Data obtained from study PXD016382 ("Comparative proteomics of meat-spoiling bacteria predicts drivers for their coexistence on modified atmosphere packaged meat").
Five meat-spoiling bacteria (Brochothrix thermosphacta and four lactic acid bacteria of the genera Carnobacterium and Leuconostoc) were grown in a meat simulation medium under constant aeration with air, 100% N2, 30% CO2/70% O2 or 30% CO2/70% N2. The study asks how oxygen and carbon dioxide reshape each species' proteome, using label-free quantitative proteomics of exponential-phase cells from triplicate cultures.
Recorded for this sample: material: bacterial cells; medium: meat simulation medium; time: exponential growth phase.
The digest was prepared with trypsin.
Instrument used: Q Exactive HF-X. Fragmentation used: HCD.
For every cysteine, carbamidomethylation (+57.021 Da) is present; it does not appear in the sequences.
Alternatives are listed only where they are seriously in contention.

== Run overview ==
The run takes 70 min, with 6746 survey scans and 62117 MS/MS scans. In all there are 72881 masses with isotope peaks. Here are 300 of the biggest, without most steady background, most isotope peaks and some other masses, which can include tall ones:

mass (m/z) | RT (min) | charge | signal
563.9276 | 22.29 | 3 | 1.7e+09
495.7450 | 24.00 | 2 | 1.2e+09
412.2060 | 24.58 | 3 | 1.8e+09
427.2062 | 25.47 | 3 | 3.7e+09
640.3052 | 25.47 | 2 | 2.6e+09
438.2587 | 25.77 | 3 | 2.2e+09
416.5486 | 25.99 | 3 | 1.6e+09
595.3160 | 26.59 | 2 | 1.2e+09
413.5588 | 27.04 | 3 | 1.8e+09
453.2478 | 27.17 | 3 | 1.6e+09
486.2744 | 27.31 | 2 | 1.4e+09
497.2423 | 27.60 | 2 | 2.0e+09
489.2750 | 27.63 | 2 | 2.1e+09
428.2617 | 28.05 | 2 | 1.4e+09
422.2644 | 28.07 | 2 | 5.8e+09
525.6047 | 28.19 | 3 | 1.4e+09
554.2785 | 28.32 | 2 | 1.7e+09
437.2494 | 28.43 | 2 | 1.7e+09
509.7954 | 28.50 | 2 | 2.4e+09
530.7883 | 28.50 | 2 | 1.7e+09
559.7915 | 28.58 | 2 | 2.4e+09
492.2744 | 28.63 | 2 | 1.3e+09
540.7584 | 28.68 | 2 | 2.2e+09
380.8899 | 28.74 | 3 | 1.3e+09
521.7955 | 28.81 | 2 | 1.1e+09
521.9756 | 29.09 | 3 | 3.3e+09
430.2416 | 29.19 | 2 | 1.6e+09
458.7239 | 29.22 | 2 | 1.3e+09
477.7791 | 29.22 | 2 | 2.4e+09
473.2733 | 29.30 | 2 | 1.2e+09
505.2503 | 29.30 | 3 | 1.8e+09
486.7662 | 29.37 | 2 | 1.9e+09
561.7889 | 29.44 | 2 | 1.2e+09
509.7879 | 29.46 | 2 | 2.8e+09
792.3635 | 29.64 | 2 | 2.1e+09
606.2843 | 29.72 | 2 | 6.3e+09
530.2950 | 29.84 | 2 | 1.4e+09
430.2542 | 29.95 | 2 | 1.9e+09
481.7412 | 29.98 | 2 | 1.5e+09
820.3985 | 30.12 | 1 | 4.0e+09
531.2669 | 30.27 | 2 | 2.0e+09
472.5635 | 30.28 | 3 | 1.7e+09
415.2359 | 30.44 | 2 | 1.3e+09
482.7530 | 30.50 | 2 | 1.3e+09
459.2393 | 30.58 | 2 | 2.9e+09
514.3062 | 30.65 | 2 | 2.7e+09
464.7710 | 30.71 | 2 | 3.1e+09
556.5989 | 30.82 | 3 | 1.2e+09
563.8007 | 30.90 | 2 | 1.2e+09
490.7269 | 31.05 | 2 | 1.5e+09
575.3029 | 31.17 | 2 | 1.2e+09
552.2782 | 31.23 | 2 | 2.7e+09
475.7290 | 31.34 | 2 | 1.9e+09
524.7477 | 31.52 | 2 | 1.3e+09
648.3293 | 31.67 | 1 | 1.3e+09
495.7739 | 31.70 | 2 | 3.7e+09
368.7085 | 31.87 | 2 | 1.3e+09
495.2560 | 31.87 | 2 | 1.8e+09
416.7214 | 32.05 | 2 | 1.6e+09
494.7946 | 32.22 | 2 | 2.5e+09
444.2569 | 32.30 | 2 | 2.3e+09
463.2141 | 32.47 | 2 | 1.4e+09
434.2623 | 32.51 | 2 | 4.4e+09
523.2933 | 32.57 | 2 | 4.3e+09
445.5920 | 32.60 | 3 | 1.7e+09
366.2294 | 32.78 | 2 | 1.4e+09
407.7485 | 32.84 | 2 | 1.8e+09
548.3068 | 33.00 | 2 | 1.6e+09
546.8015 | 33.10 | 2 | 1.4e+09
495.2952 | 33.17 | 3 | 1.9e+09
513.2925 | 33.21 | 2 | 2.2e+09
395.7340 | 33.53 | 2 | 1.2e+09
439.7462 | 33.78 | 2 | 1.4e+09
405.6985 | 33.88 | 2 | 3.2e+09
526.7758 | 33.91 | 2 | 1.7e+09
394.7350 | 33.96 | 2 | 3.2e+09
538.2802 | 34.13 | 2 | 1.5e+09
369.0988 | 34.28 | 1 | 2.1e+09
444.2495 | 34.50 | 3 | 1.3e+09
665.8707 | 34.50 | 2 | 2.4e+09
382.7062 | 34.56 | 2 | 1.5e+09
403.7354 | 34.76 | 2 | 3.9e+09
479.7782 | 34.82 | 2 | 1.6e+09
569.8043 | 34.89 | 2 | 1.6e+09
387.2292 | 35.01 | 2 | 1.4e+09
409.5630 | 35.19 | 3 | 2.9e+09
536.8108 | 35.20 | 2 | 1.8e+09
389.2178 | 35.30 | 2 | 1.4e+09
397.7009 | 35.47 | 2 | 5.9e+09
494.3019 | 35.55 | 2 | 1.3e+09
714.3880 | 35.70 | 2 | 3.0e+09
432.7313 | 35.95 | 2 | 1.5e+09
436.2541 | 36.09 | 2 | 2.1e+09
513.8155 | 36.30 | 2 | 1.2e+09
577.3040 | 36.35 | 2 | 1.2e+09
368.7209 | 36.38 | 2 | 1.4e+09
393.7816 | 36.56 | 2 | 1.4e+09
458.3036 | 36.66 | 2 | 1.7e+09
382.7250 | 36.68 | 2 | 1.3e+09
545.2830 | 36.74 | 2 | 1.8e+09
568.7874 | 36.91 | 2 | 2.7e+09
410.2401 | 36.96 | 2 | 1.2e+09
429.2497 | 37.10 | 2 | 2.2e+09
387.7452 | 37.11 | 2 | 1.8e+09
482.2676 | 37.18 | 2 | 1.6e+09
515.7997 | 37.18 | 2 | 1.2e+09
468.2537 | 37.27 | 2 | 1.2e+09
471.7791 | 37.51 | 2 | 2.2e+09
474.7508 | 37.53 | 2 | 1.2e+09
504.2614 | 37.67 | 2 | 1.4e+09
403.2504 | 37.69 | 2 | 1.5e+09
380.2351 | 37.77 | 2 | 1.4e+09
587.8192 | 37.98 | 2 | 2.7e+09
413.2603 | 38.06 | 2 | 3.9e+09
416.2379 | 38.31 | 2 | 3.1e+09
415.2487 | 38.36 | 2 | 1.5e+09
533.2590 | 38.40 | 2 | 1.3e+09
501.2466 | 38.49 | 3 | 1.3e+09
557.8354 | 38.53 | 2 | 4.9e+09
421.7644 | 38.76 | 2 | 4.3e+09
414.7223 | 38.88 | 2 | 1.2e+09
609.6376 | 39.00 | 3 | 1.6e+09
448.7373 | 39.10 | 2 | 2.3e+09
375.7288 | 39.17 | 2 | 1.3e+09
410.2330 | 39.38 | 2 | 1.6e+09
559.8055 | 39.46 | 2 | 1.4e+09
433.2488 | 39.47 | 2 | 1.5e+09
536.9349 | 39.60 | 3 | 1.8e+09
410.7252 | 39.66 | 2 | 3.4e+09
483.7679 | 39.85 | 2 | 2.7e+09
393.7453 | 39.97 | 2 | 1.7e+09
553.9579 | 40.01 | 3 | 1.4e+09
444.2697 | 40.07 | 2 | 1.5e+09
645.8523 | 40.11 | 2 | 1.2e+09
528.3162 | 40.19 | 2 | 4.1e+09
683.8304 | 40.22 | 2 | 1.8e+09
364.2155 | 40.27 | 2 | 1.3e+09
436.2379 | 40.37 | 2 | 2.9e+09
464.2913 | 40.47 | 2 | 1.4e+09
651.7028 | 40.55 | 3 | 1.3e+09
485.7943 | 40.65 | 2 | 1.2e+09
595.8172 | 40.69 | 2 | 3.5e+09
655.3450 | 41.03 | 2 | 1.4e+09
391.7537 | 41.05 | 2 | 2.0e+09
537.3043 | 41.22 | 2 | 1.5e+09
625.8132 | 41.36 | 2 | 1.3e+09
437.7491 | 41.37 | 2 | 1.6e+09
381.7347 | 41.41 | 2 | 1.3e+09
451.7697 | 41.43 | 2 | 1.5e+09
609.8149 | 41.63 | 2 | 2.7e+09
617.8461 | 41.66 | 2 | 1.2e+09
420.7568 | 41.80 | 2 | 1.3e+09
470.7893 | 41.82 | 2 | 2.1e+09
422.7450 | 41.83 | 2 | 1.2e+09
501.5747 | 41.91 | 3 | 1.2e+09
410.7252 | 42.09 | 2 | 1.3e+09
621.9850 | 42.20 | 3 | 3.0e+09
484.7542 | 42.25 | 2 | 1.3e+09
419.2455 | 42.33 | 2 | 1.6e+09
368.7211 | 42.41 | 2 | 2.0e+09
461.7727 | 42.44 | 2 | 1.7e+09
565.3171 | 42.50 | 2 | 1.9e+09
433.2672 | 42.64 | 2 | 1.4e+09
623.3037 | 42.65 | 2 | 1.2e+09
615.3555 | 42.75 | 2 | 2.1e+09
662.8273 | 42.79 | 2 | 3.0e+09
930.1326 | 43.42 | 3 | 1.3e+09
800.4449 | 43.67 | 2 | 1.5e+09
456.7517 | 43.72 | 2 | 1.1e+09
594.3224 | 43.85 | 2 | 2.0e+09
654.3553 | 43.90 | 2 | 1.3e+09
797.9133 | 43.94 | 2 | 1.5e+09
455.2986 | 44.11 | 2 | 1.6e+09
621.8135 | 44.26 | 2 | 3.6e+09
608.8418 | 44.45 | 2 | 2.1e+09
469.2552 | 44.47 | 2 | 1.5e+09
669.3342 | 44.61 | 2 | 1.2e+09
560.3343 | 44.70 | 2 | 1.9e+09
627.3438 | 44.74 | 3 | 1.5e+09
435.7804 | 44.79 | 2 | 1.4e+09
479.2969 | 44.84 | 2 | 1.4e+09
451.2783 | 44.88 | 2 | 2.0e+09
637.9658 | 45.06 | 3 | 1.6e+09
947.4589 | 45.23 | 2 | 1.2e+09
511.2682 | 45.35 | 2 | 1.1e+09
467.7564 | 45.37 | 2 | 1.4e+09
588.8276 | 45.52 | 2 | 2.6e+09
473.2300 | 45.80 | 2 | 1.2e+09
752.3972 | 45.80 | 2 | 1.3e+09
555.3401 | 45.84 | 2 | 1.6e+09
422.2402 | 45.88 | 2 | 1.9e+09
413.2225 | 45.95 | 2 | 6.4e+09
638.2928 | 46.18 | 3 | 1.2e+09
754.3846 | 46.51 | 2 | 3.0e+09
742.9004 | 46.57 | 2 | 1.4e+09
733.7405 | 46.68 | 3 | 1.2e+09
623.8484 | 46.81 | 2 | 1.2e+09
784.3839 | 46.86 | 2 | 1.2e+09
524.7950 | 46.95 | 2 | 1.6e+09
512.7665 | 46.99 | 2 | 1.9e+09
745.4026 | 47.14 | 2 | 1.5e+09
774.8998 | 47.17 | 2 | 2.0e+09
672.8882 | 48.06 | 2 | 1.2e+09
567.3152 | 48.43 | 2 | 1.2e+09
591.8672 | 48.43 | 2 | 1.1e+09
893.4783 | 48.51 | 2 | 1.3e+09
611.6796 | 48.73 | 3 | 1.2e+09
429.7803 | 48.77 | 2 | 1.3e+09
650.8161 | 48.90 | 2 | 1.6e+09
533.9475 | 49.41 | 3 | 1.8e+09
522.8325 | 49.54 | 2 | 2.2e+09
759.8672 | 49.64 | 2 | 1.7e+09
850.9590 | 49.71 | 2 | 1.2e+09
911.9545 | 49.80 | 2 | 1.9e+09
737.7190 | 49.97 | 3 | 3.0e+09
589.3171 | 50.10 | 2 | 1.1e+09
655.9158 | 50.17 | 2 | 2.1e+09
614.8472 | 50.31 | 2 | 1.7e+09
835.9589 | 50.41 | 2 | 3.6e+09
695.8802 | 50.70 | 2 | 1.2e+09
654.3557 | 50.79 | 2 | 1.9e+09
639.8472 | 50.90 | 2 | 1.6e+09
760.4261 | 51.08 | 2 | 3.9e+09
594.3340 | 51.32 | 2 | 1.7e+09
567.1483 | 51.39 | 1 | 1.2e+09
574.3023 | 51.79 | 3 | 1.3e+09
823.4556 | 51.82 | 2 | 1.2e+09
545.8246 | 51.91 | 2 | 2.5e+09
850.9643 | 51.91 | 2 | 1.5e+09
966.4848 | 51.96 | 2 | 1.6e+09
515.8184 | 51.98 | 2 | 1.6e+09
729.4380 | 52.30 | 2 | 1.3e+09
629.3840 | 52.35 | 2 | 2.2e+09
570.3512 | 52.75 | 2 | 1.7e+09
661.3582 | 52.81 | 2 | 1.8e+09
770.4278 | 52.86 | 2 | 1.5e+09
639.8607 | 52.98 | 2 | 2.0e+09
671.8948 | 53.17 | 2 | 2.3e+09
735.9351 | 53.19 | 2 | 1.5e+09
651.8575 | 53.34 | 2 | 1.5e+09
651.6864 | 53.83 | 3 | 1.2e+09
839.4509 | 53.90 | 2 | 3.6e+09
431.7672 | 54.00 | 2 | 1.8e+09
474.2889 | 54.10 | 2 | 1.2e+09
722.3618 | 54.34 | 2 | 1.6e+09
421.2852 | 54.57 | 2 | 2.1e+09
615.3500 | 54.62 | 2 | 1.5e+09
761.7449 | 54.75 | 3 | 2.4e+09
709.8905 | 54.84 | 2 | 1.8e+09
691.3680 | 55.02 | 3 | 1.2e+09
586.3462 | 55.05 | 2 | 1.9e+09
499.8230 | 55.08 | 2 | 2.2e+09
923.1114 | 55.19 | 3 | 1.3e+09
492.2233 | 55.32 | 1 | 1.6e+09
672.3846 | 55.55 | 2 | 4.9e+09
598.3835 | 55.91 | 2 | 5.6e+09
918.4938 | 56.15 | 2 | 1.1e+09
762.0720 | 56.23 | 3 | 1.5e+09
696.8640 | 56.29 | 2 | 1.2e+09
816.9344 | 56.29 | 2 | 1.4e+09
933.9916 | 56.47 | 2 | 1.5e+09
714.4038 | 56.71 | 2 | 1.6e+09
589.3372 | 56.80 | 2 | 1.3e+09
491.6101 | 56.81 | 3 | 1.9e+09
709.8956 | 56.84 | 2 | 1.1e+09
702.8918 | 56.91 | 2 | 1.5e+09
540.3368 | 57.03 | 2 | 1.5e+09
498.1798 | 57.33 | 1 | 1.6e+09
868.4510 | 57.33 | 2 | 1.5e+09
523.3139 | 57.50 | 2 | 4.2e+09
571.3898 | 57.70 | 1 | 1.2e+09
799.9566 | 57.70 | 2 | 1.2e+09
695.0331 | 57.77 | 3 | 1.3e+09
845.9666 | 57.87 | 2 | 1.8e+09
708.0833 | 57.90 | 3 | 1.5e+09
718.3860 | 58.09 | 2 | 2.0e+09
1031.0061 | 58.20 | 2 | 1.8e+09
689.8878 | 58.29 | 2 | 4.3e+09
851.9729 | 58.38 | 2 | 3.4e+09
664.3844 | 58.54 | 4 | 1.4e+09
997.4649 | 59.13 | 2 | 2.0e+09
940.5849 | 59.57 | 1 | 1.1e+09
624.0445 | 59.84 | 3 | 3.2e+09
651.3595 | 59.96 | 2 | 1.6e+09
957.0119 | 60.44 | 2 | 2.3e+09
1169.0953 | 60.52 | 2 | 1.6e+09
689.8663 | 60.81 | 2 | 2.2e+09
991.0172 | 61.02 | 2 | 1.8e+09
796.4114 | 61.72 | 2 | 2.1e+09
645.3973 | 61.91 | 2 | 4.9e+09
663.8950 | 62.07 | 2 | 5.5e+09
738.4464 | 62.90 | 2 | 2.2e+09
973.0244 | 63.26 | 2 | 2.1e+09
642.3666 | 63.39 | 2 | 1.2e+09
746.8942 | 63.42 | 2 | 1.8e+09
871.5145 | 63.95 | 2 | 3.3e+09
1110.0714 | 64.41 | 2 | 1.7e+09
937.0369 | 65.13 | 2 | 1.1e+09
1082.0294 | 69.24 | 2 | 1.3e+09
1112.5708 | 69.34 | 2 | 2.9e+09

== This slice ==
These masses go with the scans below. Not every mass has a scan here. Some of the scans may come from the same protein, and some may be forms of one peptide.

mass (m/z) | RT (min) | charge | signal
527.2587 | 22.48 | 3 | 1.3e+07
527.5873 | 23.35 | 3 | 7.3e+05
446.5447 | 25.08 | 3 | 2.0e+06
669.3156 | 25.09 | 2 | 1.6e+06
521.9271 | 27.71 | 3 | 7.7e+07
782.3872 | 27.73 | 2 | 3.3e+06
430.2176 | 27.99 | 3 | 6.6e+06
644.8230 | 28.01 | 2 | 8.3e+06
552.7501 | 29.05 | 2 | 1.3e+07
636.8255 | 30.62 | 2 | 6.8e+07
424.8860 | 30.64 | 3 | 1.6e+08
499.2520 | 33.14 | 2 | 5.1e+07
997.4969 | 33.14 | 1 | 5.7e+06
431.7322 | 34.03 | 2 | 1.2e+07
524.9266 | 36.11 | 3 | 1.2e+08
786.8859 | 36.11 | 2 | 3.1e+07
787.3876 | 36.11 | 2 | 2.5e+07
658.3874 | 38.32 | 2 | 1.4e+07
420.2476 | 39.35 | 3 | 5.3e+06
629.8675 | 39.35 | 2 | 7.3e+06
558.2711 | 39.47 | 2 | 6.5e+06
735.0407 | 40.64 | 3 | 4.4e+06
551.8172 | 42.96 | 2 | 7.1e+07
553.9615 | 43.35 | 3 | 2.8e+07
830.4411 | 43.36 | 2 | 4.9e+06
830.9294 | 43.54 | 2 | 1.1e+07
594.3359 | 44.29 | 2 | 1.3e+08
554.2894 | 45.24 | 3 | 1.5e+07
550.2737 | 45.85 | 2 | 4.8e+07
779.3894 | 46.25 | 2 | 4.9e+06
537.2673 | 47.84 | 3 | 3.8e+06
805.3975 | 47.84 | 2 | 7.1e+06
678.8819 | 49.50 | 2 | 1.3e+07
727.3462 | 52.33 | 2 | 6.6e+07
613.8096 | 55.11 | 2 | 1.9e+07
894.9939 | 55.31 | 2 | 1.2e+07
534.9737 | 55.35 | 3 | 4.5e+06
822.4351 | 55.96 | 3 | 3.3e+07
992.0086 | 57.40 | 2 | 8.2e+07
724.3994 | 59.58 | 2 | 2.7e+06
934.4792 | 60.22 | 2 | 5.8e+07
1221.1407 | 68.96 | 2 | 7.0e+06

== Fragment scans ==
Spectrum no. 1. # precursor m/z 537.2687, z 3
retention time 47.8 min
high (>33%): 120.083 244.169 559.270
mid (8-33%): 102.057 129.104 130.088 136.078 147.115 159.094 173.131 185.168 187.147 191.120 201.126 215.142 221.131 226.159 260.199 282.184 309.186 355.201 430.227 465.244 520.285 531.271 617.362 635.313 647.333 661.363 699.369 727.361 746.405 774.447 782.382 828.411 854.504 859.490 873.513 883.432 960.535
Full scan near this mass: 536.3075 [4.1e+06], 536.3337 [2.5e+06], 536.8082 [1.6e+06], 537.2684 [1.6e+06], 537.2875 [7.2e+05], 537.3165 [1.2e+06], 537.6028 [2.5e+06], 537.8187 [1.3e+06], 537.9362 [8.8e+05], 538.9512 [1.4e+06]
Match: RWSEPATFDFEPK (very high)
Protein: Serine--tRNA ligase (serS, A0A2R8A418)
Interpreted peaks:
147.115: y1
244.169: y2
520.285: y4
635.313: y5
782.382: y6
883.432: y7
430.227: b3
559.270: b4
727.361: b6
828.411: b7
129.104: y1-H2O
130.088: y1-NH3
226.159: y2-H2O
355.201: y3-H2O
531.271: a4
699.369: a6
102.057: imm(E)
120.083: imm(F)
159.094: imm(W)
Further peaks fit a co-eluting peptide: ITIVELEEK, charge 2, m/z 537.32; its peaks: b2 215.142, y5 647.333, y6 746.405, y7 859.490, y8 960.535

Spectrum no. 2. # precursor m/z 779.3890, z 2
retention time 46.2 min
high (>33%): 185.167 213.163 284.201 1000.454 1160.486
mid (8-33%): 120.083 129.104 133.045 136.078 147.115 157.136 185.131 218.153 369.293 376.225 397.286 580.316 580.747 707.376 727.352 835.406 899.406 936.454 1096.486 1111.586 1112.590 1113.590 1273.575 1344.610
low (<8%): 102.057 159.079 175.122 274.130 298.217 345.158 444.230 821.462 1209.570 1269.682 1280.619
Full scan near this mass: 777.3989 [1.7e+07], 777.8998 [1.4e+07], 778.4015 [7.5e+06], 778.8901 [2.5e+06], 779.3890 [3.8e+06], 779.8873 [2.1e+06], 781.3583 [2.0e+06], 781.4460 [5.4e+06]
Match: VLALCTGDM[Oxidation]GFSAAK via the M+1 peak (very high)
Protein: Serine--tRNA ligase (serS, A0A2R8A418)
Interpreted peaks:
147.115: y1
218.153: y2
376.225: y4
580.316: y6
727.352: y7
899.406: y9
1000.454: y10
1160.486: y11
580.747: y11 2+
1273.575: y12
1344.610: y13
213.163: b2
284.201: b3
397.286: b4
129.104: y1-H2O
835.406: y9-CH4SO
936.454: y10-CH4SO
1096.486: y11-CH4SO
1209.570: y12-CH4SO
1280.619: y13-CH4SO
185.167: a2
369.293: a4
157.136: internal LA-CO
159.079: internal TG
185.131: internal LA
298.217: internal LAL
120.083: imm(F)
133.045: imm(C(cam))

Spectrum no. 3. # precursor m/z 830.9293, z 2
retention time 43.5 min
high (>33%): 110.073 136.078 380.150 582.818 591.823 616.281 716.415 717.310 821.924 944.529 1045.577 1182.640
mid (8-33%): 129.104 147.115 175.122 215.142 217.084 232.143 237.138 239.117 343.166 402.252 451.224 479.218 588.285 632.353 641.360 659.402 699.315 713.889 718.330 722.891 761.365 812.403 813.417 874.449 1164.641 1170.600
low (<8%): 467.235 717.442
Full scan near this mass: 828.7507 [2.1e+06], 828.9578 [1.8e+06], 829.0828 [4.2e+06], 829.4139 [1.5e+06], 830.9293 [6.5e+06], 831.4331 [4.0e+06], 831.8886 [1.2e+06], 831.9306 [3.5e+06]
Match: TDYVHTLN[Deamidated]GSGLAVGR (very high)
Protein: Serine--tRNA ligase (serS, A0A2R8A418)
Interpreted peaks:
175.122: y1
232.143: y2
402.252: y4
716.415: y8
944.529: y10
1045.577: y11
1182.640: y12
591.823: y12 2+
641.360: y13 2+
722.891: y14 2+
217.084: b2
380.150: b3
479.218: b4
616.281: b5
582.818: y12-H2O 2+
632.353: y13-H2O 2+
713.889: y14-H2O 2+
699.315: b6-H2O
812.403: b7-H2O
451.224: a4
588.285: a5
821.924: precursor-H2O 2+
215.142: internal TL
237.138: internal VH
239.117: internal HT
467.235: internal HTLN[Deamidated]
110.073: imm(H)
136.078: imm(Y)

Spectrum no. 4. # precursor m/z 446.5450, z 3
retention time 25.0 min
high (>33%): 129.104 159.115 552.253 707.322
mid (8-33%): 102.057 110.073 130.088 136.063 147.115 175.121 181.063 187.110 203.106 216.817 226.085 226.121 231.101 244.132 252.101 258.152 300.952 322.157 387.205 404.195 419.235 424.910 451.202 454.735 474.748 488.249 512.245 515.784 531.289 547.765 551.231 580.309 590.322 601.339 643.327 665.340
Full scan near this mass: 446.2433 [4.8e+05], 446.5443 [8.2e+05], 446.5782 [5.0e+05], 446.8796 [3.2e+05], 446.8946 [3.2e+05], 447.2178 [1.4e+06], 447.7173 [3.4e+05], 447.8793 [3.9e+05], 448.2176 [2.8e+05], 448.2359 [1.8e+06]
Match: ENADDKITEM[Oxidation]R (very high)
Protein: Serine--tRNA ligase (serS, A0A2R8A418)
Interpreted peaks:
175.121: y1
322.157: y2
451.202: y3
552.253: y4
665.340: y5
454.735: y7 2+
512.245: y8 2+
547.765: y9 2+
387.205: y3-CH4SO
488.249: y4-CH4SO
601.339: y5-CH4SO
226.085: b2-H2O
102.057: a1

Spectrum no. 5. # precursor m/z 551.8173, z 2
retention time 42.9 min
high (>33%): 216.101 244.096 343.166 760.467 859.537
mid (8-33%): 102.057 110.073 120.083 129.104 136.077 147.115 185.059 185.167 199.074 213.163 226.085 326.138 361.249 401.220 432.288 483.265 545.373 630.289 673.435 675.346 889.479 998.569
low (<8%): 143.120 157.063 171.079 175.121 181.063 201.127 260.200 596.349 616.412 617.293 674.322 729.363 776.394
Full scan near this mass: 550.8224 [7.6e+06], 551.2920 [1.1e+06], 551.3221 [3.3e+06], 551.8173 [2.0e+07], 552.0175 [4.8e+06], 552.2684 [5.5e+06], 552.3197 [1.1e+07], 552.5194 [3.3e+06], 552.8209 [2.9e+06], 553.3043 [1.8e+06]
Match: NEVSGAIATLK (very high)
Protein: Serine--tRNA ligase (serS, A0A2R8A418)
Interpreted peaks:
147.115: y1
260.200: y2
361.249: y3
432.288: y4
545.373: y5
616.412: y6
673.435: y7
760.467: y8
859.537: y9
244.096: b2
343.166: b3
129.104: y1-H2O
226.085: b2-H2O
326.138: b3-NH3
216.101: a2
102.057: imm(E)

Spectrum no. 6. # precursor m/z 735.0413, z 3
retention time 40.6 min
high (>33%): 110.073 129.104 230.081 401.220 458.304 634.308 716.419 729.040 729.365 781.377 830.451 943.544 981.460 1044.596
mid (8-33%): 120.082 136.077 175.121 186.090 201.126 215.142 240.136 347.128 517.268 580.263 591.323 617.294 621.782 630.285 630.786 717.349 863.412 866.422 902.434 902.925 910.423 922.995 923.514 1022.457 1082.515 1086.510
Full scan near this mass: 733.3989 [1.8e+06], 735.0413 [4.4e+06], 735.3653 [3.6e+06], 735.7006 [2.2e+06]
Match: NDEGKTDYVHTLNGSGLAVGR (high)
Protein: Serine--tRNA ligase (serS, A0A2R8A418)
Interpreted peaks:
175.121: y1
716.419: y8
830.451: y9
943.544: y10
1044.596: y11
922.995: y18 2+
230.081: b2
1022.457: b9
580.263: b10 2+
630.786: b11 2+
621.782: b11-H2O 2+
729.040: precursor-H2O 3+
729.365: precursor-NH3 3+
215.142: internal TL
110.073: imm(H)
136.077: imm(Y)

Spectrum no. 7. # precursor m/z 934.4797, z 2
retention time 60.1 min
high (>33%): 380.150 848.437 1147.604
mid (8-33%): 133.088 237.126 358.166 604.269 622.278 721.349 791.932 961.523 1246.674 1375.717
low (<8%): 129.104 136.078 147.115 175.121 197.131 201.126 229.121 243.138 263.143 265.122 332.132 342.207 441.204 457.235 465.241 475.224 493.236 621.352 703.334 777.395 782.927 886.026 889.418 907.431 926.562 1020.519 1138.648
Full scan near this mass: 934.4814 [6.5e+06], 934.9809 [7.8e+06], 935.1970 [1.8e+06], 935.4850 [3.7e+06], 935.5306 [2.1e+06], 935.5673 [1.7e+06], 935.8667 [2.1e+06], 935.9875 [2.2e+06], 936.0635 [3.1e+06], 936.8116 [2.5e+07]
Match: TYDLEVWIPAQETFR (high); else TYDLEVWIPAQDVYR (very low)
Protein: Serine--tRNA ligase (serS, A0A2R8A418)
Interpreted peaks for the leading candidate:
175.121: y1
848.437: y7
961.523: y8
1147.604: y9
1246.674: y10
1375.717: y11
265.122: b2
380.150: b3
493.236: b4
622.278: b5
721.349: b6
907.431: b7
1020.519: b8
475.224: b4-H2O
604.269: b5-H2O
703.334: b6-H2O
889.418: b7-H2O
237.126: a2
465.241: a4
201.126: internal DL-CO
229.121: internal DL
243.138: internal LE
342.207: internal LEV
358.166: internal DLE
457.235: internal DLEV
136.078: imm(Y)

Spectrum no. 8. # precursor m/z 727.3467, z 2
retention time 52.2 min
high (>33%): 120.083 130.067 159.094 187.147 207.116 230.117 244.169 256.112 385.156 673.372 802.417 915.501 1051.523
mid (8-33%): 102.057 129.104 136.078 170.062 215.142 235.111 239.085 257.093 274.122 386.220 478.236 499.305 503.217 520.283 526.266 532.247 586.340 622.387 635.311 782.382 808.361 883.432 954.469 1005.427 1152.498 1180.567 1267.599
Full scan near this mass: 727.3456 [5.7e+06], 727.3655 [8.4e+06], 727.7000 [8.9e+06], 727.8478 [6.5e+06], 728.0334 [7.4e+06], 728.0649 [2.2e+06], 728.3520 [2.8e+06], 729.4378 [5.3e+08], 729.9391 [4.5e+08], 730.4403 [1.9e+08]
Compared with scan 1, this peptide measures about 156.11 Da lighter. Recurring here: scan 1's y2, y4, y5, y6 and y7. Shifted by that mass: scan 1's b3 to 274.122 (b2 here).
Match: WSEPATFDFEPK (very high)
Protein: Serine--tRNA ligase (serS, A0A2R8A418)
Interpreted peaks:
244.169: y2
520.283: y4
635.311: y5
782.382: y6
883.432: y7
954.469: y8
1051.523: y9
526.266: y9 2+
1180.567: y10
1267.599: y11
274.122: b2
129.104: y1-H2O
256.112: b2-H2O
385.156: b3-H2O
532.247: internal PATFD
102.057: imm(E)
120.083: imm(F)
159.094: imm(W)
Further peaks fit a co-eluting peptide: YAKDPDDEAFLLESSIRPN, charge 3, m/z 727.37; its peaks: y2 230.117, b2 235.111, y3 386.220, b4 478.236, y4 499.305, y5 586.340, y6 673.372, y7 802.417, y8 915.501, b9 1005.427, b10 1152.498

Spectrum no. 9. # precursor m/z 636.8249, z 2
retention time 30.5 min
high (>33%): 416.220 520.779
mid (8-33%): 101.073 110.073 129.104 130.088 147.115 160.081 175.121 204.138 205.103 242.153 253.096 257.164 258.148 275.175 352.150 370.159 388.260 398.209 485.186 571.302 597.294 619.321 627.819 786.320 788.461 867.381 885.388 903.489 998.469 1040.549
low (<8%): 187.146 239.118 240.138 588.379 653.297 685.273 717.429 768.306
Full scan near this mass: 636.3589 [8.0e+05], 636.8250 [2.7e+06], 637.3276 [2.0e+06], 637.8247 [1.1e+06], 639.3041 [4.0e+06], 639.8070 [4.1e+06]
Match: MTHDAETVLQK (very high)
Protein: Serine--tRNA ligase (serS, A0A2R8A418)
Interpreted peaks:
147.115: y1
275.175: y2
388.260: y3
588.379: y5
717.429: y6
788.461: y7
903.489: y8
1040.549: y9
520.779: y9 2+
571.302: y10 2+
370.159: b3
485.186: b4
685.273: b6
786.320: b7
885.388: b8
998.469: b9
129.104: y1-H2O
130.088: y1-NH3
257.164: y2-H2O
258.148: y2-NH3
352.150: b3-H2O
768.306: b7-H2O
867.381: b8-H2O
205.103: a2
627.819: precursor-H2O 2+
239.118: internal TH
242.153: internal LQ
253.096: internal HD
101.073: imm(Q)
110.073: imm(H)

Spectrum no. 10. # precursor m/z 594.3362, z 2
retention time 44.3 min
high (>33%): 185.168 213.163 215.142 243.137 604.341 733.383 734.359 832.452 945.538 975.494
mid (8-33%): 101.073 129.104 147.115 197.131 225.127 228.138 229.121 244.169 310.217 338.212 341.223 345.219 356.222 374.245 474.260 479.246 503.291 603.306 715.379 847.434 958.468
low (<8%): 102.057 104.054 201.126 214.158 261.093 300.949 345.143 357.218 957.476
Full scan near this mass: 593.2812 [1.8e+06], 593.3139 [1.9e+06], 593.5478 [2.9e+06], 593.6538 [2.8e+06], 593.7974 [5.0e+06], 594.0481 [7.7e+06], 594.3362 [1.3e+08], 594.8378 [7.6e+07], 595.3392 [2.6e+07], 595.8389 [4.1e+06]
Match: ELIVETENLK (very high)
Protein: Serine--tRNA ligase (serS, A0A2R8A418)
Interpreted peaks:
147.115: y1
374.245: y3
503.291: y4
604.341: y5
733.383: y6
832.452: y7
945.538: y8
243.137: b2
356.222: b3
129.104: y1-H2O
357.218: y3-NH3
715.379: y6-H2O
225.127: b2-H2O
338.212: b3-H2O
102.057: a1
215.142: a2
201.126: internal VE-CO
228.138: internal NL
229.121: internal VE
345.143: internal TEN
Further peaks fit a co-eluting peptide: LVQLMEETPK, charge 2, m/z 594.33; its peaks: b2 213.163, y2 244.169, b3 341.223, y3 345.219, y4 474.260, y5 603.306, y7 847.434, y8 975.494

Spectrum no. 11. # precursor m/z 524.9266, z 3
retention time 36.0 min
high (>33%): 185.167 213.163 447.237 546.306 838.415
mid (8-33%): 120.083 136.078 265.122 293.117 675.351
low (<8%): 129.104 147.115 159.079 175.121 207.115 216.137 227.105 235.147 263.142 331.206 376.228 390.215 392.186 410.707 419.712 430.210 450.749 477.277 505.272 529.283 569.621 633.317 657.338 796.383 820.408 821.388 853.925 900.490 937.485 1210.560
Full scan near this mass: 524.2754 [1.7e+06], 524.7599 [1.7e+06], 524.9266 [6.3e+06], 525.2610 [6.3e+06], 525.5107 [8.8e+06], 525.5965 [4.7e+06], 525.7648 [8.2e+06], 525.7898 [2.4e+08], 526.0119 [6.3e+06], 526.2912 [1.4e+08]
Match: FSKPETSYDELEK (high)
Protein: Serine--tRNA ligase (serS, A0A2R8A418)
Interpreted peaks:
147.115: y1
633.317: y5
796.383: y6
1210.560: y10
207.115: a2
120.083: imm(F)
136.078: imm(Y)

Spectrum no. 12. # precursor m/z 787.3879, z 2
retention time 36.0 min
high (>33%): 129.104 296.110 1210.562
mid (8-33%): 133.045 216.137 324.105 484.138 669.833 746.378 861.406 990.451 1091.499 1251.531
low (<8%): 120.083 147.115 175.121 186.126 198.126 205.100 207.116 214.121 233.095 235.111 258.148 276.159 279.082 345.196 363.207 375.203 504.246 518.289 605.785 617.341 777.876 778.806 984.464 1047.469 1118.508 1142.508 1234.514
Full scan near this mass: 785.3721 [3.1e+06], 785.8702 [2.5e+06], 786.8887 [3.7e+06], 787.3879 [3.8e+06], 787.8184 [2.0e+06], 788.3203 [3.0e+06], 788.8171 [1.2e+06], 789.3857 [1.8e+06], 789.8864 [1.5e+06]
Match: FSKPETSYDELEK via the M+1 peak (very high)
Protein: Serine--tRNA ligase (serS, A0A2R8A418)
Interpreted peaks:
147.115: y1
276.159: y2
518.289: y4
984.464: y8
1210.562: y10
605.785: y10 2+
669.833: y11 2+
235.111: b2
363.207: b3
129.104: y1-H2O
258.148: y2-H2O
345.196: b3-H2O
207.116: a2
777.876: precursor-H2O 2+
120.083: imm(F)

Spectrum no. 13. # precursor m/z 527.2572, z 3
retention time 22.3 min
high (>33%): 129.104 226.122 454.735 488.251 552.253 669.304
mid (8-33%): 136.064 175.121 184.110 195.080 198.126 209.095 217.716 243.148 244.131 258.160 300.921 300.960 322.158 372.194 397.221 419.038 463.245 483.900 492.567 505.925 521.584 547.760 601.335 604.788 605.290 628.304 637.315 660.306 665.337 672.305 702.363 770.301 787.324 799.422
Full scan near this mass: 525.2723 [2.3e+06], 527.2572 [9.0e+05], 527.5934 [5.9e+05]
Against scan 4, this peptide measures about 242.14 Da heavier. The peaks in common include that scan's y1, y2, y4, y5, y7 2+ and y9 2+.
Match: NKENADDKITEM[Oxidation]R (very high)
Protein: Serine--tRNA ligase (serS, A0A2R8A418)
Interpreted peaks:
175.121: y1
322.158: y2
552.253: y4
665.337: y5
397.221: y6 2+
454.735: y7 2+
547.760: y9 2+
604.788: y10 2+
669.304: y11 2+
243.148: b2
372.194: b3
672.305: b6
787.324: b7
258.160: y2-CH4SO
488.251: y4-CH4SO
601.335: y5-CH4SO
637.315: y11-CH4SO 2+
660.306: y11-H2O 2+
226.122: b2-NH3
770.301: b7-NH3
505.925: precursor-CH4SO 3+
521.584: precursor-NH3 3+
244.131: internal DK
605.290: y10 2+ iso1

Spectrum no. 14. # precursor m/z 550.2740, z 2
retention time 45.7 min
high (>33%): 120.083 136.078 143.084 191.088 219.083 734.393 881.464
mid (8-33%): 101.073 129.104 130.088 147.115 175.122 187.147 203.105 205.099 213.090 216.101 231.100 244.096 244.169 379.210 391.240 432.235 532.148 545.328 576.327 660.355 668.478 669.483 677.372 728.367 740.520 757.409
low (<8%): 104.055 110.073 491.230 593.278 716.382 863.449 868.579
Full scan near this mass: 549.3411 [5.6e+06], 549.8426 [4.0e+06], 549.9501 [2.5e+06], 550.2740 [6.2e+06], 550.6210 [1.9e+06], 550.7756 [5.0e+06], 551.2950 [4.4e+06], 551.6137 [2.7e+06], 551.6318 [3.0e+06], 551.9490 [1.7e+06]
Match: SMFGTGQFPK (very high)
Protein: Serine--tRNA ligase (serS, A0A2R8A418)
Interpreted peaks:
147.115: y1
244.169: y2
391.240: y3
576.327: y5
677.372: y6
734.393: y7
881.464: y8
219.083: b2
129.104: y1-H2O
130.088: y1-NH3
716.382: y7-H2O
863.449: y8-H2O
432.235: y8-H2O 2+
191.088: a2
205.099: internal FG
216.101: internal GTG
101.073: imm(Q)
104.055: imm(M)
120.083: imm(F)
Further peaks fit a co-eluting peptide: NEIKQDYPDLWAR, charge 3, m/z 549.95; its peaks: y1 175.122, b2 244.096, y4 545.328, y5 660.355, b6 728.367, y6 757.409

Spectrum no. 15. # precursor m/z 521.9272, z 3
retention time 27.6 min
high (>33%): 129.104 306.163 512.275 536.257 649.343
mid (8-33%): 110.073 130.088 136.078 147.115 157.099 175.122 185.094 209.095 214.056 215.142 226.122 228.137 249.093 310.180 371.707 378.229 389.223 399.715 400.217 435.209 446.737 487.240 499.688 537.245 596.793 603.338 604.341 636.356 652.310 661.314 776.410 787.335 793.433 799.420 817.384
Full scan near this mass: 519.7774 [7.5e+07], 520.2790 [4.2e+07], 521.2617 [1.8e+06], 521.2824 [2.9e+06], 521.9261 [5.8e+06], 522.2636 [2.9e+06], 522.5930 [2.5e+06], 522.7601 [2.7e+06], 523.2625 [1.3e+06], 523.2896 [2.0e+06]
Relative to scan 13, this peptide measures about 15.99 Da lighter. Recurring here: scan 13's b7 and y1. Shifted by that mass, divided by the ion's charge: scan 13's y2 to 306.163, y4 to 536.257, y5 to 649.343, y6 2+ to 389.223, y7 2+ to 446.737.
Match: NKENADDKITEMR (very high)
Protein: Serine--tRNA ligase (serS, A0A2R8A418)
Interpreted peaks:
175.122: y1
306.163: y2
435.209: y3
536.257: y4
649.343: y5
389.223: y6 2+
446.737: y7 2+
596.793: y10 2+
661.314: y11 2+
787.335: b7
652.310: y11-H2O 2+
226.122: b2-NH3

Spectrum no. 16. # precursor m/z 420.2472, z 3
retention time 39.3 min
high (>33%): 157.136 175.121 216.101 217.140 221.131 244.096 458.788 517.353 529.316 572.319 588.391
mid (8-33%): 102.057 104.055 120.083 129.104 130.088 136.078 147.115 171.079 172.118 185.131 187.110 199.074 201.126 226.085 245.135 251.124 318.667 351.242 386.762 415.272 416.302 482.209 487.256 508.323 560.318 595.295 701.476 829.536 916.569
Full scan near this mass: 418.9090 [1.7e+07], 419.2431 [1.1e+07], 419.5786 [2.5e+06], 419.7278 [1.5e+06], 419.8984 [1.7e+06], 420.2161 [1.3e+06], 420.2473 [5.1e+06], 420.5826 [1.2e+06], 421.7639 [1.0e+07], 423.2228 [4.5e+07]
Compared with scan 5, the neutral mass is about 156.10 Da heavier. Recurring here: that scan's b2. Moved by the same mass: that scan's y2 to 416.302 (y3 here), y3 to 517.353 (y4 here), y4 to 588.391 (y5 here), y5 to 701.476 (y6 here), y7 to 829.536 (y8 here).
Match: NEVSGAIATLKR (very high)
Protein: Serine--tRNA ligase (serS, A0A2R8A418)
Interpreted peaks:
175.121: y1
416.302: y3
517.353: y4
588.391: y5
701.476: y6
351.242: y6 2+
386.762: y7 2+
829.536: y8
415.272: y8 2+
916.569: y9
458.788: y9 2+
508.323: y10 2+
244.096: b2
226.085: b2-H2O
216.101: a2
157.136: internal AI-CO
185.131: internal AI
187.110: internal VS
102.057: imm(E)

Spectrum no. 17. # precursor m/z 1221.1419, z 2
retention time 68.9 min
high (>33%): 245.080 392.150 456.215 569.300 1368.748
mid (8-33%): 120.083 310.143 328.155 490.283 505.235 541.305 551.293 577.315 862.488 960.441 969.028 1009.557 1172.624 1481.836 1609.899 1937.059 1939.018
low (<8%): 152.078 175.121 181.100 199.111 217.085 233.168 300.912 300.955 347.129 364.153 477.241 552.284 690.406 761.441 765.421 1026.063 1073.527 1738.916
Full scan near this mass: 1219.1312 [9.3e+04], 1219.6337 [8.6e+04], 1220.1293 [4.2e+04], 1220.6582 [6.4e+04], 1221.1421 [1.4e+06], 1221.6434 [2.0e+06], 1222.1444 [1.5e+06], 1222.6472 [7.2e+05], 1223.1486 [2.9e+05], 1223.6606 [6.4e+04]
Match: DEFIPTEQLPVYFTALSPAFR (very high)
Protein: Serine--tRNA ligase (serS, A0A2R8A418)
Interpreted peaks:
175.121: y1
490.283: y4
577.315: y5
690.406: y6
761.441: y7
862.488: y8
1009.557: y9
1172.624: y10
1368.748: y12
1481.836: y13
1609.899: y14
1937.059: y17
969.028: y17 2+
245.080: b2
392.150: b3
505.235: b4
960.441: b8
1073.527: b9
217.085: a2
364.153: a3
477.241: a4
181.100: internal PT-H2O
199.111: internal PT
310.143: internal PTE-H2O
328.155: internal PTE
456.215: internal PTEQ
569.300: internal PTEQL
120.083: imm(F)

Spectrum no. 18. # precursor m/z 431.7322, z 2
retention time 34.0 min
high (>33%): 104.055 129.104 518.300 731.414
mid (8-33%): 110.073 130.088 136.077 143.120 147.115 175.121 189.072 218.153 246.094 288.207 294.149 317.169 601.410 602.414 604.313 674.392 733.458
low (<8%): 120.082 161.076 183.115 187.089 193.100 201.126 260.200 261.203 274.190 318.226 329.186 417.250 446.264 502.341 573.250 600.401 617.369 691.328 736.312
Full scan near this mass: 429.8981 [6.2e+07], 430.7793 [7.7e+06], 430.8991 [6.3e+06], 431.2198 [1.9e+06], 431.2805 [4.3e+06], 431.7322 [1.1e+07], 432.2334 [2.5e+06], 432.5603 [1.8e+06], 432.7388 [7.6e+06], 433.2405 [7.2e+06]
Match: MGGVTEIR (very high)
Protein: Serine--tRNA ligase (serS, A0A2R8A418)
Interpreted peaks:
175.121: y1
288.207: y2
417.250: y3
518.300: y4
617.369: y5
674.392: y6
731.414: y7
189.072: b2
246.094: b3
329.186: y6-NH3 2+
161.076: a2
183.115: internal VT-H2O
201.126: internal VT
104.055: imm(M)

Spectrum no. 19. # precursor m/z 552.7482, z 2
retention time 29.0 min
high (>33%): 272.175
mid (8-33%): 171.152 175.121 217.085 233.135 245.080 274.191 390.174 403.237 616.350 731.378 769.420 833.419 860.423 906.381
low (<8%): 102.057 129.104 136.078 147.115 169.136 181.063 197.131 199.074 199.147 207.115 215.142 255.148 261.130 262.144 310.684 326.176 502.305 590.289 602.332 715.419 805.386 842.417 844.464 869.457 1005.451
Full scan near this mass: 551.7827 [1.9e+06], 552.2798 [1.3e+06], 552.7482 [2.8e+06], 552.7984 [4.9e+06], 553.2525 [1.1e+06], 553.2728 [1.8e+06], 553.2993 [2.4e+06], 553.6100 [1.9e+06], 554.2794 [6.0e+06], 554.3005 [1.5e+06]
Match: DEEDNVEVR (high)
Protein: Serine--tRNA ligase (serS, A0A2R8A418)
Interpreted peaks:
175.121: y1
274.191: y2
403.237: y3
502.305: y4
616.350: y5
731.378: y6
860.423: y7
245.080: b2
842.417: y7-H2O
217.085: a2
102.057: imm(E)
Further peaks fit a co-eluting peptide: M[Oxidation]IEISKDPR, charge 2, m/z 552.80; its peaks: b2 261.130, y2 272.175, b3 390.174, b5 590.289, y5 602.332, y6 715.419, b7 833.419, y7 844.464

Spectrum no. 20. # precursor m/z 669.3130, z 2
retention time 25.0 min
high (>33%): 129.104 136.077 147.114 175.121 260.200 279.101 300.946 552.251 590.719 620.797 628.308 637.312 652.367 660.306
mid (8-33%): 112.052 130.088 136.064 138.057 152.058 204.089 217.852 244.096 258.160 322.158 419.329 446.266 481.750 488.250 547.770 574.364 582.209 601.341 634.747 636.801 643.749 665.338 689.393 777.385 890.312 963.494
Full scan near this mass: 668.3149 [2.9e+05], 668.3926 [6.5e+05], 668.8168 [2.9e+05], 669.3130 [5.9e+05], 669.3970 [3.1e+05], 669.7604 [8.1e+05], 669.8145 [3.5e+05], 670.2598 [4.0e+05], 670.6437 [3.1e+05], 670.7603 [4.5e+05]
Same neutral mass as scan 4, at another charge and at about the same time. Recurring here: that scan's y1, y2, y4, y5 and y9 2+.
Match: ENADDKITEM[Oxidation]R (very high)
Protein: Serine--tRNA ligase (serS, A0A2R8A418)
Interpreted peaks:
175.121: y1
322.158: y2
552.251: y4
665.338: y5
547.770: y9 2+
244.096: b2
258.160: y2-CH4SO
488.250: y4-CH4SO
601.341: y5-CH4SO
637.312: precursor-CH4SO 2+
660.306: precursor-H2O 2+

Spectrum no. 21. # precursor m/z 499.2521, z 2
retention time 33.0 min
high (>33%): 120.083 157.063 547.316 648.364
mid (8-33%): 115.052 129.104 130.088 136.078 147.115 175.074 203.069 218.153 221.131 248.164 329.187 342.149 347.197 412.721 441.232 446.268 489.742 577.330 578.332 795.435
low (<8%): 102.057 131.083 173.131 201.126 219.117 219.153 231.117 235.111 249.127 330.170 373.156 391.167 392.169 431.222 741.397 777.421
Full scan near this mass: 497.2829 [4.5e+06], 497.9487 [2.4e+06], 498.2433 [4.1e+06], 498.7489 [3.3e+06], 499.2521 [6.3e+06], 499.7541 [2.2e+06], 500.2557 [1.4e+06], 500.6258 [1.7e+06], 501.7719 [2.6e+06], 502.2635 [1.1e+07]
Match: SDFTTVEAK (very high)
Protein: Serine--tRNA ligase (serS, A0A2R8A418)
Interpreted peaks:
147.115: y1
218.153: y2
347.197: y3
446.268: y4
547.316: y5
648.364: y6
795.435: y7
203.069: b2
129.104: y1-H2O
130.088: y1-NH3
201.126: y2-NH3
329.187: y3-H2O
330.170: y3-NH3
777.421: y7-H2O
175.074: a2
221.131: internal FT-CO
231.117: internal FT-H2O
249.127: internal FT
431.222: internal TTVE
102.057: imm(E)
120.083: imm(F)

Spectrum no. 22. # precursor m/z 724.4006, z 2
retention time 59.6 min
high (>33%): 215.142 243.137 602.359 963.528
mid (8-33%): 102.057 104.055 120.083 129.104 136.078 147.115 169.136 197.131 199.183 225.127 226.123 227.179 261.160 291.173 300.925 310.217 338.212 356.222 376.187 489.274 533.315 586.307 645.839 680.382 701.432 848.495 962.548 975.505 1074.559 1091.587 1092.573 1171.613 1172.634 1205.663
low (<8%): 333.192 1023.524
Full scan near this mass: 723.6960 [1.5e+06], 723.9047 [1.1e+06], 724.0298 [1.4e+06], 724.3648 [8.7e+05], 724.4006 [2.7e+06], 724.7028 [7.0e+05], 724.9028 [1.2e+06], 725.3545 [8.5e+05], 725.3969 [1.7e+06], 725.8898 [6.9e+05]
Match: ELLEN[Deamidated]FVLLDNK (very high)
Protein: Serine--tRNA ligase (serS, A0A2R8A418)
Interpreted peaks:
147.115: y1
261.160: y2
376.187: y3
489.274: y4
602.359: y5
701.432: y6
848.495: y7
963.528: y8
1092.573: y9
1205.663: y10
243.137: b2
356.222: b3
129.104: y1-H2O
1074.559: y9-H2O
225.127: b2-H2O
338.212: b3-H2O
102.057: a1
215.142: a2
199.183: internal LL-CO
227.179: internal LL
120.083: imm(F)

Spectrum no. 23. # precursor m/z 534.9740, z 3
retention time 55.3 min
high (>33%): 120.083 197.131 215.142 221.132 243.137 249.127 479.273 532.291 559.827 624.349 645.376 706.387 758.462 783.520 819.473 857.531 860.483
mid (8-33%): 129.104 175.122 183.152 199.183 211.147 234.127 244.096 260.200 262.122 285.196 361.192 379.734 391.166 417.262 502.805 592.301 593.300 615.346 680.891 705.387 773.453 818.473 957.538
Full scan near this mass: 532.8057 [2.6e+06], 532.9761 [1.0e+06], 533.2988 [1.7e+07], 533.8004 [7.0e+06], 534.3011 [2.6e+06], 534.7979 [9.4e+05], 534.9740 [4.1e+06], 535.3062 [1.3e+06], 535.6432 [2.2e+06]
Match: ELLENFVLLDNKR (very high)
Protein: Serine--tRNA ligase (serS, A0A2R8A418)
Interpreted peaks:
175.122: y1
417.262: y3
532.291: y4
645.376: y5
758.462: y6
379.734: y6 2+
857.531: y7
502.805: y8 2+
559.827: y9 2+
624.349: y10 2+
680.891: y11 2+
243.137: b2
615.346: y10-H2O 2+
706.387: b12-NH3 2+
215.142: a2
234.127: internal NF-CO
244.096: internal EN
262.122: internal NF
361.192: internal NFV
391.166: internal ENF
120.083: imm(F)

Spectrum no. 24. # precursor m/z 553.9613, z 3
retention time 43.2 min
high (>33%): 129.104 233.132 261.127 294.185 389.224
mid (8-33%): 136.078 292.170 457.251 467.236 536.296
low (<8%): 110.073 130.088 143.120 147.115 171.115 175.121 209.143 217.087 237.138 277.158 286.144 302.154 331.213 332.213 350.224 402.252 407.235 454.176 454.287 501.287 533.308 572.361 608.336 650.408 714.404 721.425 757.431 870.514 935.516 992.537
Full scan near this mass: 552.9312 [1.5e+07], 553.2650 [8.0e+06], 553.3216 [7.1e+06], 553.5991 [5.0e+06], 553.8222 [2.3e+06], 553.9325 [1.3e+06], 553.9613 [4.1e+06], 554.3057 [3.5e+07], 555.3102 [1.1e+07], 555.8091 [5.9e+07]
Match: TDYVHTLNGSGLAVGR (high)
Protein: Serine--tRNA ligase (serS, A0A2R8A418)
Interpreted peaks:
175.121: y1
331.213: y3
402.252: y4
572.361: y6
110.073: imm(H)
136.078: imm(Y)

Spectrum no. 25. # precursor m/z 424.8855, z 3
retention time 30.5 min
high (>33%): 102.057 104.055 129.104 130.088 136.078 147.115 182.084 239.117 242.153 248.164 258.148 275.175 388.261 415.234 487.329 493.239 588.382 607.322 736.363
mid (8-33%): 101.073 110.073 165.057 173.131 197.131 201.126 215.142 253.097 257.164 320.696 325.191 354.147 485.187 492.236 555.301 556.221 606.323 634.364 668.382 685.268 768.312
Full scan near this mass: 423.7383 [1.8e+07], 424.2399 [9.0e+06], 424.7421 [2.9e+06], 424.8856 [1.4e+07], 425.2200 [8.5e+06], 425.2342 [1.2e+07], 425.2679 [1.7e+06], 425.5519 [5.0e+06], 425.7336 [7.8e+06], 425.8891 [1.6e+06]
Same neutral mass as scan 9, at another charge and at about the same time. The peaks in common include that scan's b4, b6, y1, y2, y3 and y5.
Match: MTHDAETVLQK (very high)
Protein: Serine--tRNA ligase (serS, A0A2R8A418)
Interpreted peaks:
147.115: y1
275.175: y2
388.261: y3
487.329: y4
588.382: y5
485.187: b4
556.221: b5
685.268: b6
129.104: y1-H2O
130.088: y1-NH3
257.164: y2-H2O
258.148: y2-NH3
768.312: b7-H2O
354.147: internal THD
101.073: imm(Q)
102.057: imm(E)
104.055: imm(M)
110.073: imm(H)

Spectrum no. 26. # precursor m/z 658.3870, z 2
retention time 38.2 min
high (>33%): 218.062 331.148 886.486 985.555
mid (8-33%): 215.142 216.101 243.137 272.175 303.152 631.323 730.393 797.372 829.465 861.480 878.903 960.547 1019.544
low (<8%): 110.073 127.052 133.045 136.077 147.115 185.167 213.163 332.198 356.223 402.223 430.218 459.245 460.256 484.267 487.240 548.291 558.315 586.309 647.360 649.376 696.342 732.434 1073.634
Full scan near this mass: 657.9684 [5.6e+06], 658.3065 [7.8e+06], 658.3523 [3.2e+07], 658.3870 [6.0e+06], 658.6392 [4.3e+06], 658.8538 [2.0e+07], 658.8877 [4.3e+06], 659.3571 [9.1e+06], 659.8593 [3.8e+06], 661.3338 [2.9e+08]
Relative to scan 10, the neutral mass is about 128.10 Da heavier. Shared peaks include scan 10's b2, b3 and y1. Moved by the same mass: scan 10's y5 to 732.434 (y6 here), y6 to 861.480 (y7 here), y7 to 960.547 (y8 here), y8 to 1073.634 (y9 here).
Match: ELIVETENLKK (high)
Protein: Serine--tRNA ligase (serS, A0A2R8A418)
Interpreted peaks:
147.115: y1
732.434: y6
861.480: y7
960.547: y8
1073.634: y9
243.137: b2
356.223: b3
215.142: a2
649.376: precursor-H2O 2+
Further peaks fit a co-eluting peptide: CGIVGVVGNQNAK, charge 2, m/z 658.35; its peaks: b2 218.062, b3 331.148, y3 332.198, b4 430.218, y4 460.256, b5 487.240, b6 586.309, y6 631.323, y7 730.393, y8 829.465, y9 886.486, y10 985.555

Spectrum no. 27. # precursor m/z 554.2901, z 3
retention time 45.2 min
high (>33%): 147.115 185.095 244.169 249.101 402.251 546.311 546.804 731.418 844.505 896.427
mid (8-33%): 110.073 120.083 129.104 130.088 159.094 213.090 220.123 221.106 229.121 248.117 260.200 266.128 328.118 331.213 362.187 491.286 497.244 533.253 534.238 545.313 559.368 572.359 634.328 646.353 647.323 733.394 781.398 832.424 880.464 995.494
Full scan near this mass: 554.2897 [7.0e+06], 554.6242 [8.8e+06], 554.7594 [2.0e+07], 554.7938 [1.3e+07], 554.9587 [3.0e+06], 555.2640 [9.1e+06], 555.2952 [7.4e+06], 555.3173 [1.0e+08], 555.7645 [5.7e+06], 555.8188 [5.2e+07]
Match: TDYVHTLN[Deamidated]GSGLAVGR (very low)
Protein: Serine--tRNA ligase (serS, A0A2R8A418), if the peptide is right
Interpreted peaks:
331.213: y3
402.251: y4
572.359: y6
110.073: imm(H)

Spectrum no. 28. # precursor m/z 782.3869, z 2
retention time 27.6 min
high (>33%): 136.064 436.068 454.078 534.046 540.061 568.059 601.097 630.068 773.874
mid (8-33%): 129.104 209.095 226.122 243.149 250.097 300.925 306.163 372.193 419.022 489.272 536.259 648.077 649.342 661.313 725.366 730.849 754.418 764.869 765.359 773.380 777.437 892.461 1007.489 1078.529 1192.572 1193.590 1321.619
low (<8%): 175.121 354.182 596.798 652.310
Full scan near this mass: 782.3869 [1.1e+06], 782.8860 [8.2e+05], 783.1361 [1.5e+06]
Same neutral mass as scan 15, at another charge and at about the same time. Shared peaks include scan 15's y1, y2, y4, y5, y10 2+ and y11 2+.
Match: NKENADDKITEMR (very high)
Protein: Serine--tRNA ligase (serS, A0A2R8A418)
Interpreted peaks:
175.121: y1
306.163: y2
536.259: y4
649.342: y5
777.437: y6
892.461: y7
1007.489: y8
1078.529: y9
1192.572: y10
596.798: y10 2+
1321.619: y11
661.313: y11 2+
725.366: y12 2+
243.149: b2
372.193: b3
652.310: y11-H2O 2+
226.122: b2-NH3
354.182: b3-H2O
773.380: precursor-H2O 2+
773.874: precursor-NH3 2+

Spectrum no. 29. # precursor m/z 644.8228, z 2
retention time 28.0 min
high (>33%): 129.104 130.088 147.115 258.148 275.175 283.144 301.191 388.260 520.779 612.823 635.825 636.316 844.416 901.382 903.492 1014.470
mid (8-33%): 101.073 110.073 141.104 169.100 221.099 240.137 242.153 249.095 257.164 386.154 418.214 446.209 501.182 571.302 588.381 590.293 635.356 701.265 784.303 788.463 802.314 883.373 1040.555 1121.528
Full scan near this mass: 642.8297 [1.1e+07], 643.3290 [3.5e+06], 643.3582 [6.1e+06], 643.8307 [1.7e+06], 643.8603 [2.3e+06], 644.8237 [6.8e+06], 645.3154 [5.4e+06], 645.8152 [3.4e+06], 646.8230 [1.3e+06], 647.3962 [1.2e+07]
Relative to scan 9, this peptide measures about 16.00 Da heavier. Recurring here: that scan's y2, y3, y5, y7, y8, y9, y9 2+ and y10 2+. Shifted by that mass: that scan's b3 to 386.154, b4 to 501.182, b6 to 701.265, b7 to 802.314, b8 to 901.382.
Match: M[Oxidation]THDAETVLQK (very high)
Protein: Serine--tRNA ligase (serS, A0A2R8A418)
Interpreted peaks:
147.115: y1
275.175: y2
388.260: y3
588.381: y5
788.463: y7
903.492: y8
1040.555: y9
520.779: y9 2+
571.302: y10 2+
249.095: b2
386.154: b3
501.182: b4
701.265: b6
802.314: b7
901.382: b8
1014.470: b9
129.104: y1-H2O
130.088: y1-NH3
257.164: y2-H2O
258.148: y2-NH3
784.303: b7-H2O
883.373: b8-H2O
221.099: a2
612.823: precursor-CH4SO 2+
635.825: precursor-H2O 2+
636.316: precursor-NH3 2+
242.153: internal LQ
101.073: imm(Q)
110.073: imm(H)

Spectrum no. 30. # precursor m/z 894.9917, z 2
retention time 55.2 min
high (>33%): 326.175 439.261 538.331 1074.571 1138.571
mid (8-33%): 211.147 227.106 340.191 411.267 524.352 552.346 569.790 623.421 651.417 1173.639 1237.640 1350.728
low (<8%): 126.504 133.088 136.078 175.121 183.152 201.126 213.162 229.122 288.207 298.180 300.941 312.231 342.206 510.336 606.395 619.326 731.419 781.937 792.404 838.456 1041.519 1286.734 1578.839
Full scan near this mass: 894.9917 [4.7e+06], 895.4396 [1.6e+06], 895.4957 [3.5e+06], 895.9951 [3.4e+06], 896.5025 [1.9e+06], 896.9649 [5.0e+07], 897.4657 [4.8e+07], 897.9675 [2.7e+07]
Against scan 18, this peptide measures about 926.52 Da heavier. Recurring here: scan 18's y1, y2 and y7.
Match: IPEVLVPYM[Oxidation]GGVTEIR (very high)
Protein: Serine--tRNA ligase (serS, A0A2R8A418)
Interpreted peaks:
175.121: y1
288.207: y2
731.419: y7
1041.519: y9
1138.571: y10
569.790: y10 2+
1237.640: y11
619.326: y11 2+
1350.728: y12
1578.839: y14
838.456: y15 2+
211.147: b2
340.191: b3
439.261: b4
552.346: b5
651.417: b6
1074.571: y10-CH4SO
1173.639: y11-CH4SO
1286.734: y12-CH4SO
183.152: a2
411.267: a4
524.352: a5
623.421: a6
201.126: internal VT
213.162: internal VL
227.106: internal PE
229.122: internal EV
312.231: internal VLV
326.175: internal PEV
342.206: internal EVL
538.331: internal PEVLV
136.078: imm(Y)

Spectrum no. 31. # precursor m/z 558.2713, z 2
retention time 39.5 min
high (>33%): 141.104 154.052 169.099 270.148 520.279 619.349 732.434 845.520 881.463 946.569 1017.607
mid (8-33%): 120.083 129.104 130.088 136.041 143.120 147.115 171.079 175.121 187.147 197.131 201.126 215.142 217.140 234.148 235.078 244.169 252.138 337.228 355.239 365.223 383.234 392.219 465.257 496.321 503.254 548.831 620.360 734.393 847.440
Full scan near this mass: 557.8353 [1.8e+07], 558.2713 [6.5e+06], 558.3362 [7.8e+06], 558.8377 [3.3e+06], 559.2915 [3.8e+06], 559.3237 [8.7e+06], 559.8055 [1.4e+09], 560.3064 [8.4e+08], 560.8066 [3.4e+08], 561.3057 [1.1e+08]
Relative to scan 14, the neutral mass is about 15.99 Da heavier. The peaks in common include that scan's y1, y2, y7 and y8. Shifted by that mass: that scan's b2 to 235.078.
Match: SM[Oxidation]FGTGQFPK (high)
Protein: Serine--tRNA ligase (serS, A0A2R8A418)
Interpreted peaks:
147.115: y1
244.169: y2
734.393: y7
881.463: y8
235.078: b2
129.104: y1-H2O
130.088: y1-NH3
171.079: b2-CH4SO
120.083: imm(F)

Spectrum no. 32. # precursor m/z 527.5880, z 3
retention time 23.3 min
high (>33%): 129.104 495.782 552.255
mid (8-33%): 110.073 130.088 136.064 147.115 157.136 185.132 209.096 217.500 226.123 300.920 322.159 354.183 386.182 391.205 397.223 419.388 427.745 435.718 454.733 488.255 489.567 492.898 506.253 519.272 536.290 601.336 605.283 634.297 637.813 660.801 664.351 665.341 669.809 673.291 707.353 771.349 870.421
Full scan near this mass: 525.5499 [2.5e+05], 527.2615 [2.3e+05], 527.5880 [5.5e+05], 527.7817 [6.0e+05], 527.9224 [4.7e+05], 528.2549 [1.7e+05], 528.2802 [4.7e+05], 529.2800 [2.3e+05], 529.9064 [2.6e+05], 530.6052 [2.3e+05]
Relative to scan 13, the neutral mass is about 0.99 Da heavier. Shared peaks include scan 13's y2, y4, y5, y6 2+ and y7 2+. Moved by the same mass, divided by the ion's charge: that scan's b6 to 673.291, y10 2+ to 605.283, y11 2+ to 669.809.
Match: NKEN[Deamidated]ADDKITEM[Oxidation]R (high)
Protein: Serine--tRNA ligase (serS, A0A2R8A418)
Interpreted peaks:
322.159: y2
552.255: y4
665.341: y5
397.223: y6 2+
454.733: y7 2+
605.283: y10 2+
669.809: y11 2+
673.291: b6
488.255: y4-CH4SO
660.801: y11-H2O 2+
226.123: b2-NH3
354.183: b3-H2O
506.253: b9-H2O 2+

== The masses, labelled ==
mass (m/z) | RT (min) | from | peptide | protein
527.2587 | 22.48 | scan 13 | NKENADDKITEM[Oxidation]R | serS
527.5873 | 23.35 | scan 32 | NKEN[Deamidated]ADDKITEM[Oxidation]R | serS
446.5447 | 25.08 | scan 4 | ENADDKITEM[Oxidation]R | serS
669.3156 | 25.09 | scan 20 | ENADDKITEM[Oxidation]R | serS
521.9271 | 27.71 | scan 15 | NKENADDKITEMR | serS
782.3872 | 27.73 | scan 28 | NKENADDKITEMR | serS
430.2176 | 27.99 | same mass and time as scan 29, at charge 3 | M[Oxidation]THDAETVLQK | serS
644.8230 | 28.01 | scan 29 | M[Oxidation]THDAETVLQK | serS
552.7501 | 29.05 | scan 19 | DEEDNVEVR | serS
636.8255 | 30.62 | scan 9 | MTHDAETVLQK | serS
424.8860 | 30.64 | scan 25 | MTHDAETVLQK | serS
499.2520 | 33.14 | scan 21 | SDFTTVEAK | serS
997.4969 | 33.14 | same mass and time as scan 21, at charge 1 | SDFTTVEAK | serS
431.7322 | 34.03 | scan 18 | MGGVTEIR | serS
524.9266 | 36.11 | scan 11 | FSKPETSYDELEK | serS
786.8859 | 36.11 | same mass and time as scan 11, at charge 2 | FSKPETSYDELEK | serS
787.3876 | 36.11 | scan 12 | FSKPETSYDELEK via the M+1 peak | serS
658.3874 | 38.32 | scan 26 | ELIVETENLKK | serS
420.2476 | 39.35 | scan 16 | NEVSGAIATLKR | serS
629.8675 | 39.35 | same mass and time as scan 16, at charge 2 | NEVSGAIATLKR | serS
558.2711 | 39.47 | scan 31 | SM[Oxidation]FGTGQFPK | serS
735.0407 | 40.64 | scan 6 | NDEGKTDYVHTLNGSGLAVGR | serS
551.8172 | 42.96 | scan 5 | NEVSGAIATLK | serS
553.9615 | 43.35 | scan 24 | TDYVHTLNGSGLAVGR | serS
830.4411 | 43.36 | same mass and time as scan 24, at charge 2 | TDYVHTLNGSGLAVGR | serS
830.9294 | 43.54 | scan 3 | TDYVHTLN[Deamidated]GSGLAVGR | serS
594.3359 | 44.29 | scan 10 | ELIVETENLK | serS
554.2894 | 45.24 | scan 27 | TDYVHTLN[Deamidated]GSGLAVGR (only a guess) | serS, if the peptide is right
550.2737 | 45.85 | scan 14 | SMFGTGQFPK | serS
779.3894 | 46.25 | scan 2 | VLALCTGDM[Oxidation]GFSAAK via the M+1 peak | serS
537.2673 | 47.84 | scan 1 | RWSEPATFDFEPK | serS
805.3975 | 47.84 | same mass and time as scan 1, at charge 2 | RWSEPATFDFEPK | serS
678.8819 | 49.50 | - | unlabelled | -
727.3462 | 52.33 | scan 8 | WSEPATFDFEPK | serS
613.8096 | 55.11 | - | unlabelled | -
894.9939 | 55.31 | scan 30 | IPEVLVPYM[Oxidation]GGVTEIR | serS
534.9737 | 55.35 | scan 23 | ELLENFVLLDNKR | serS
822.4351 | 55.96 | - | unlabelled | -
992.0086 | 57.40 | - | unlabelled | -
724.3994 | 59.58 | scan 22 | ELLEN[Deamidated]FVLLDNK | serS
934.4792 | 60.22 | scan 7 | TYDLEVWIPAQETFR | serS
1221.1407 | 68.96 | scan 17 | DEFIPTEQLPVYFTALSPAFR | serS

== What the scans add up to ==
- Scans 1, 2, 3, 4, 5, 6, 7, 8, 9, 10, 11, 12, 13, 14, 15, 16, 17, 18, 19, 20, 21, 22, 23, 24, 25, 26, 28, 29, 30, 31 and 32: 22 peptides of Serine--tRNA ligase (serS, A0A2R8A418). These scans cover residues 9-17, 26-38, 40-50, 53-77, 117-138, 204-213, 242-262, 289-312, 319-348, 370-390 and 408-423 of its 426 residues. Scan 27 may belong here too.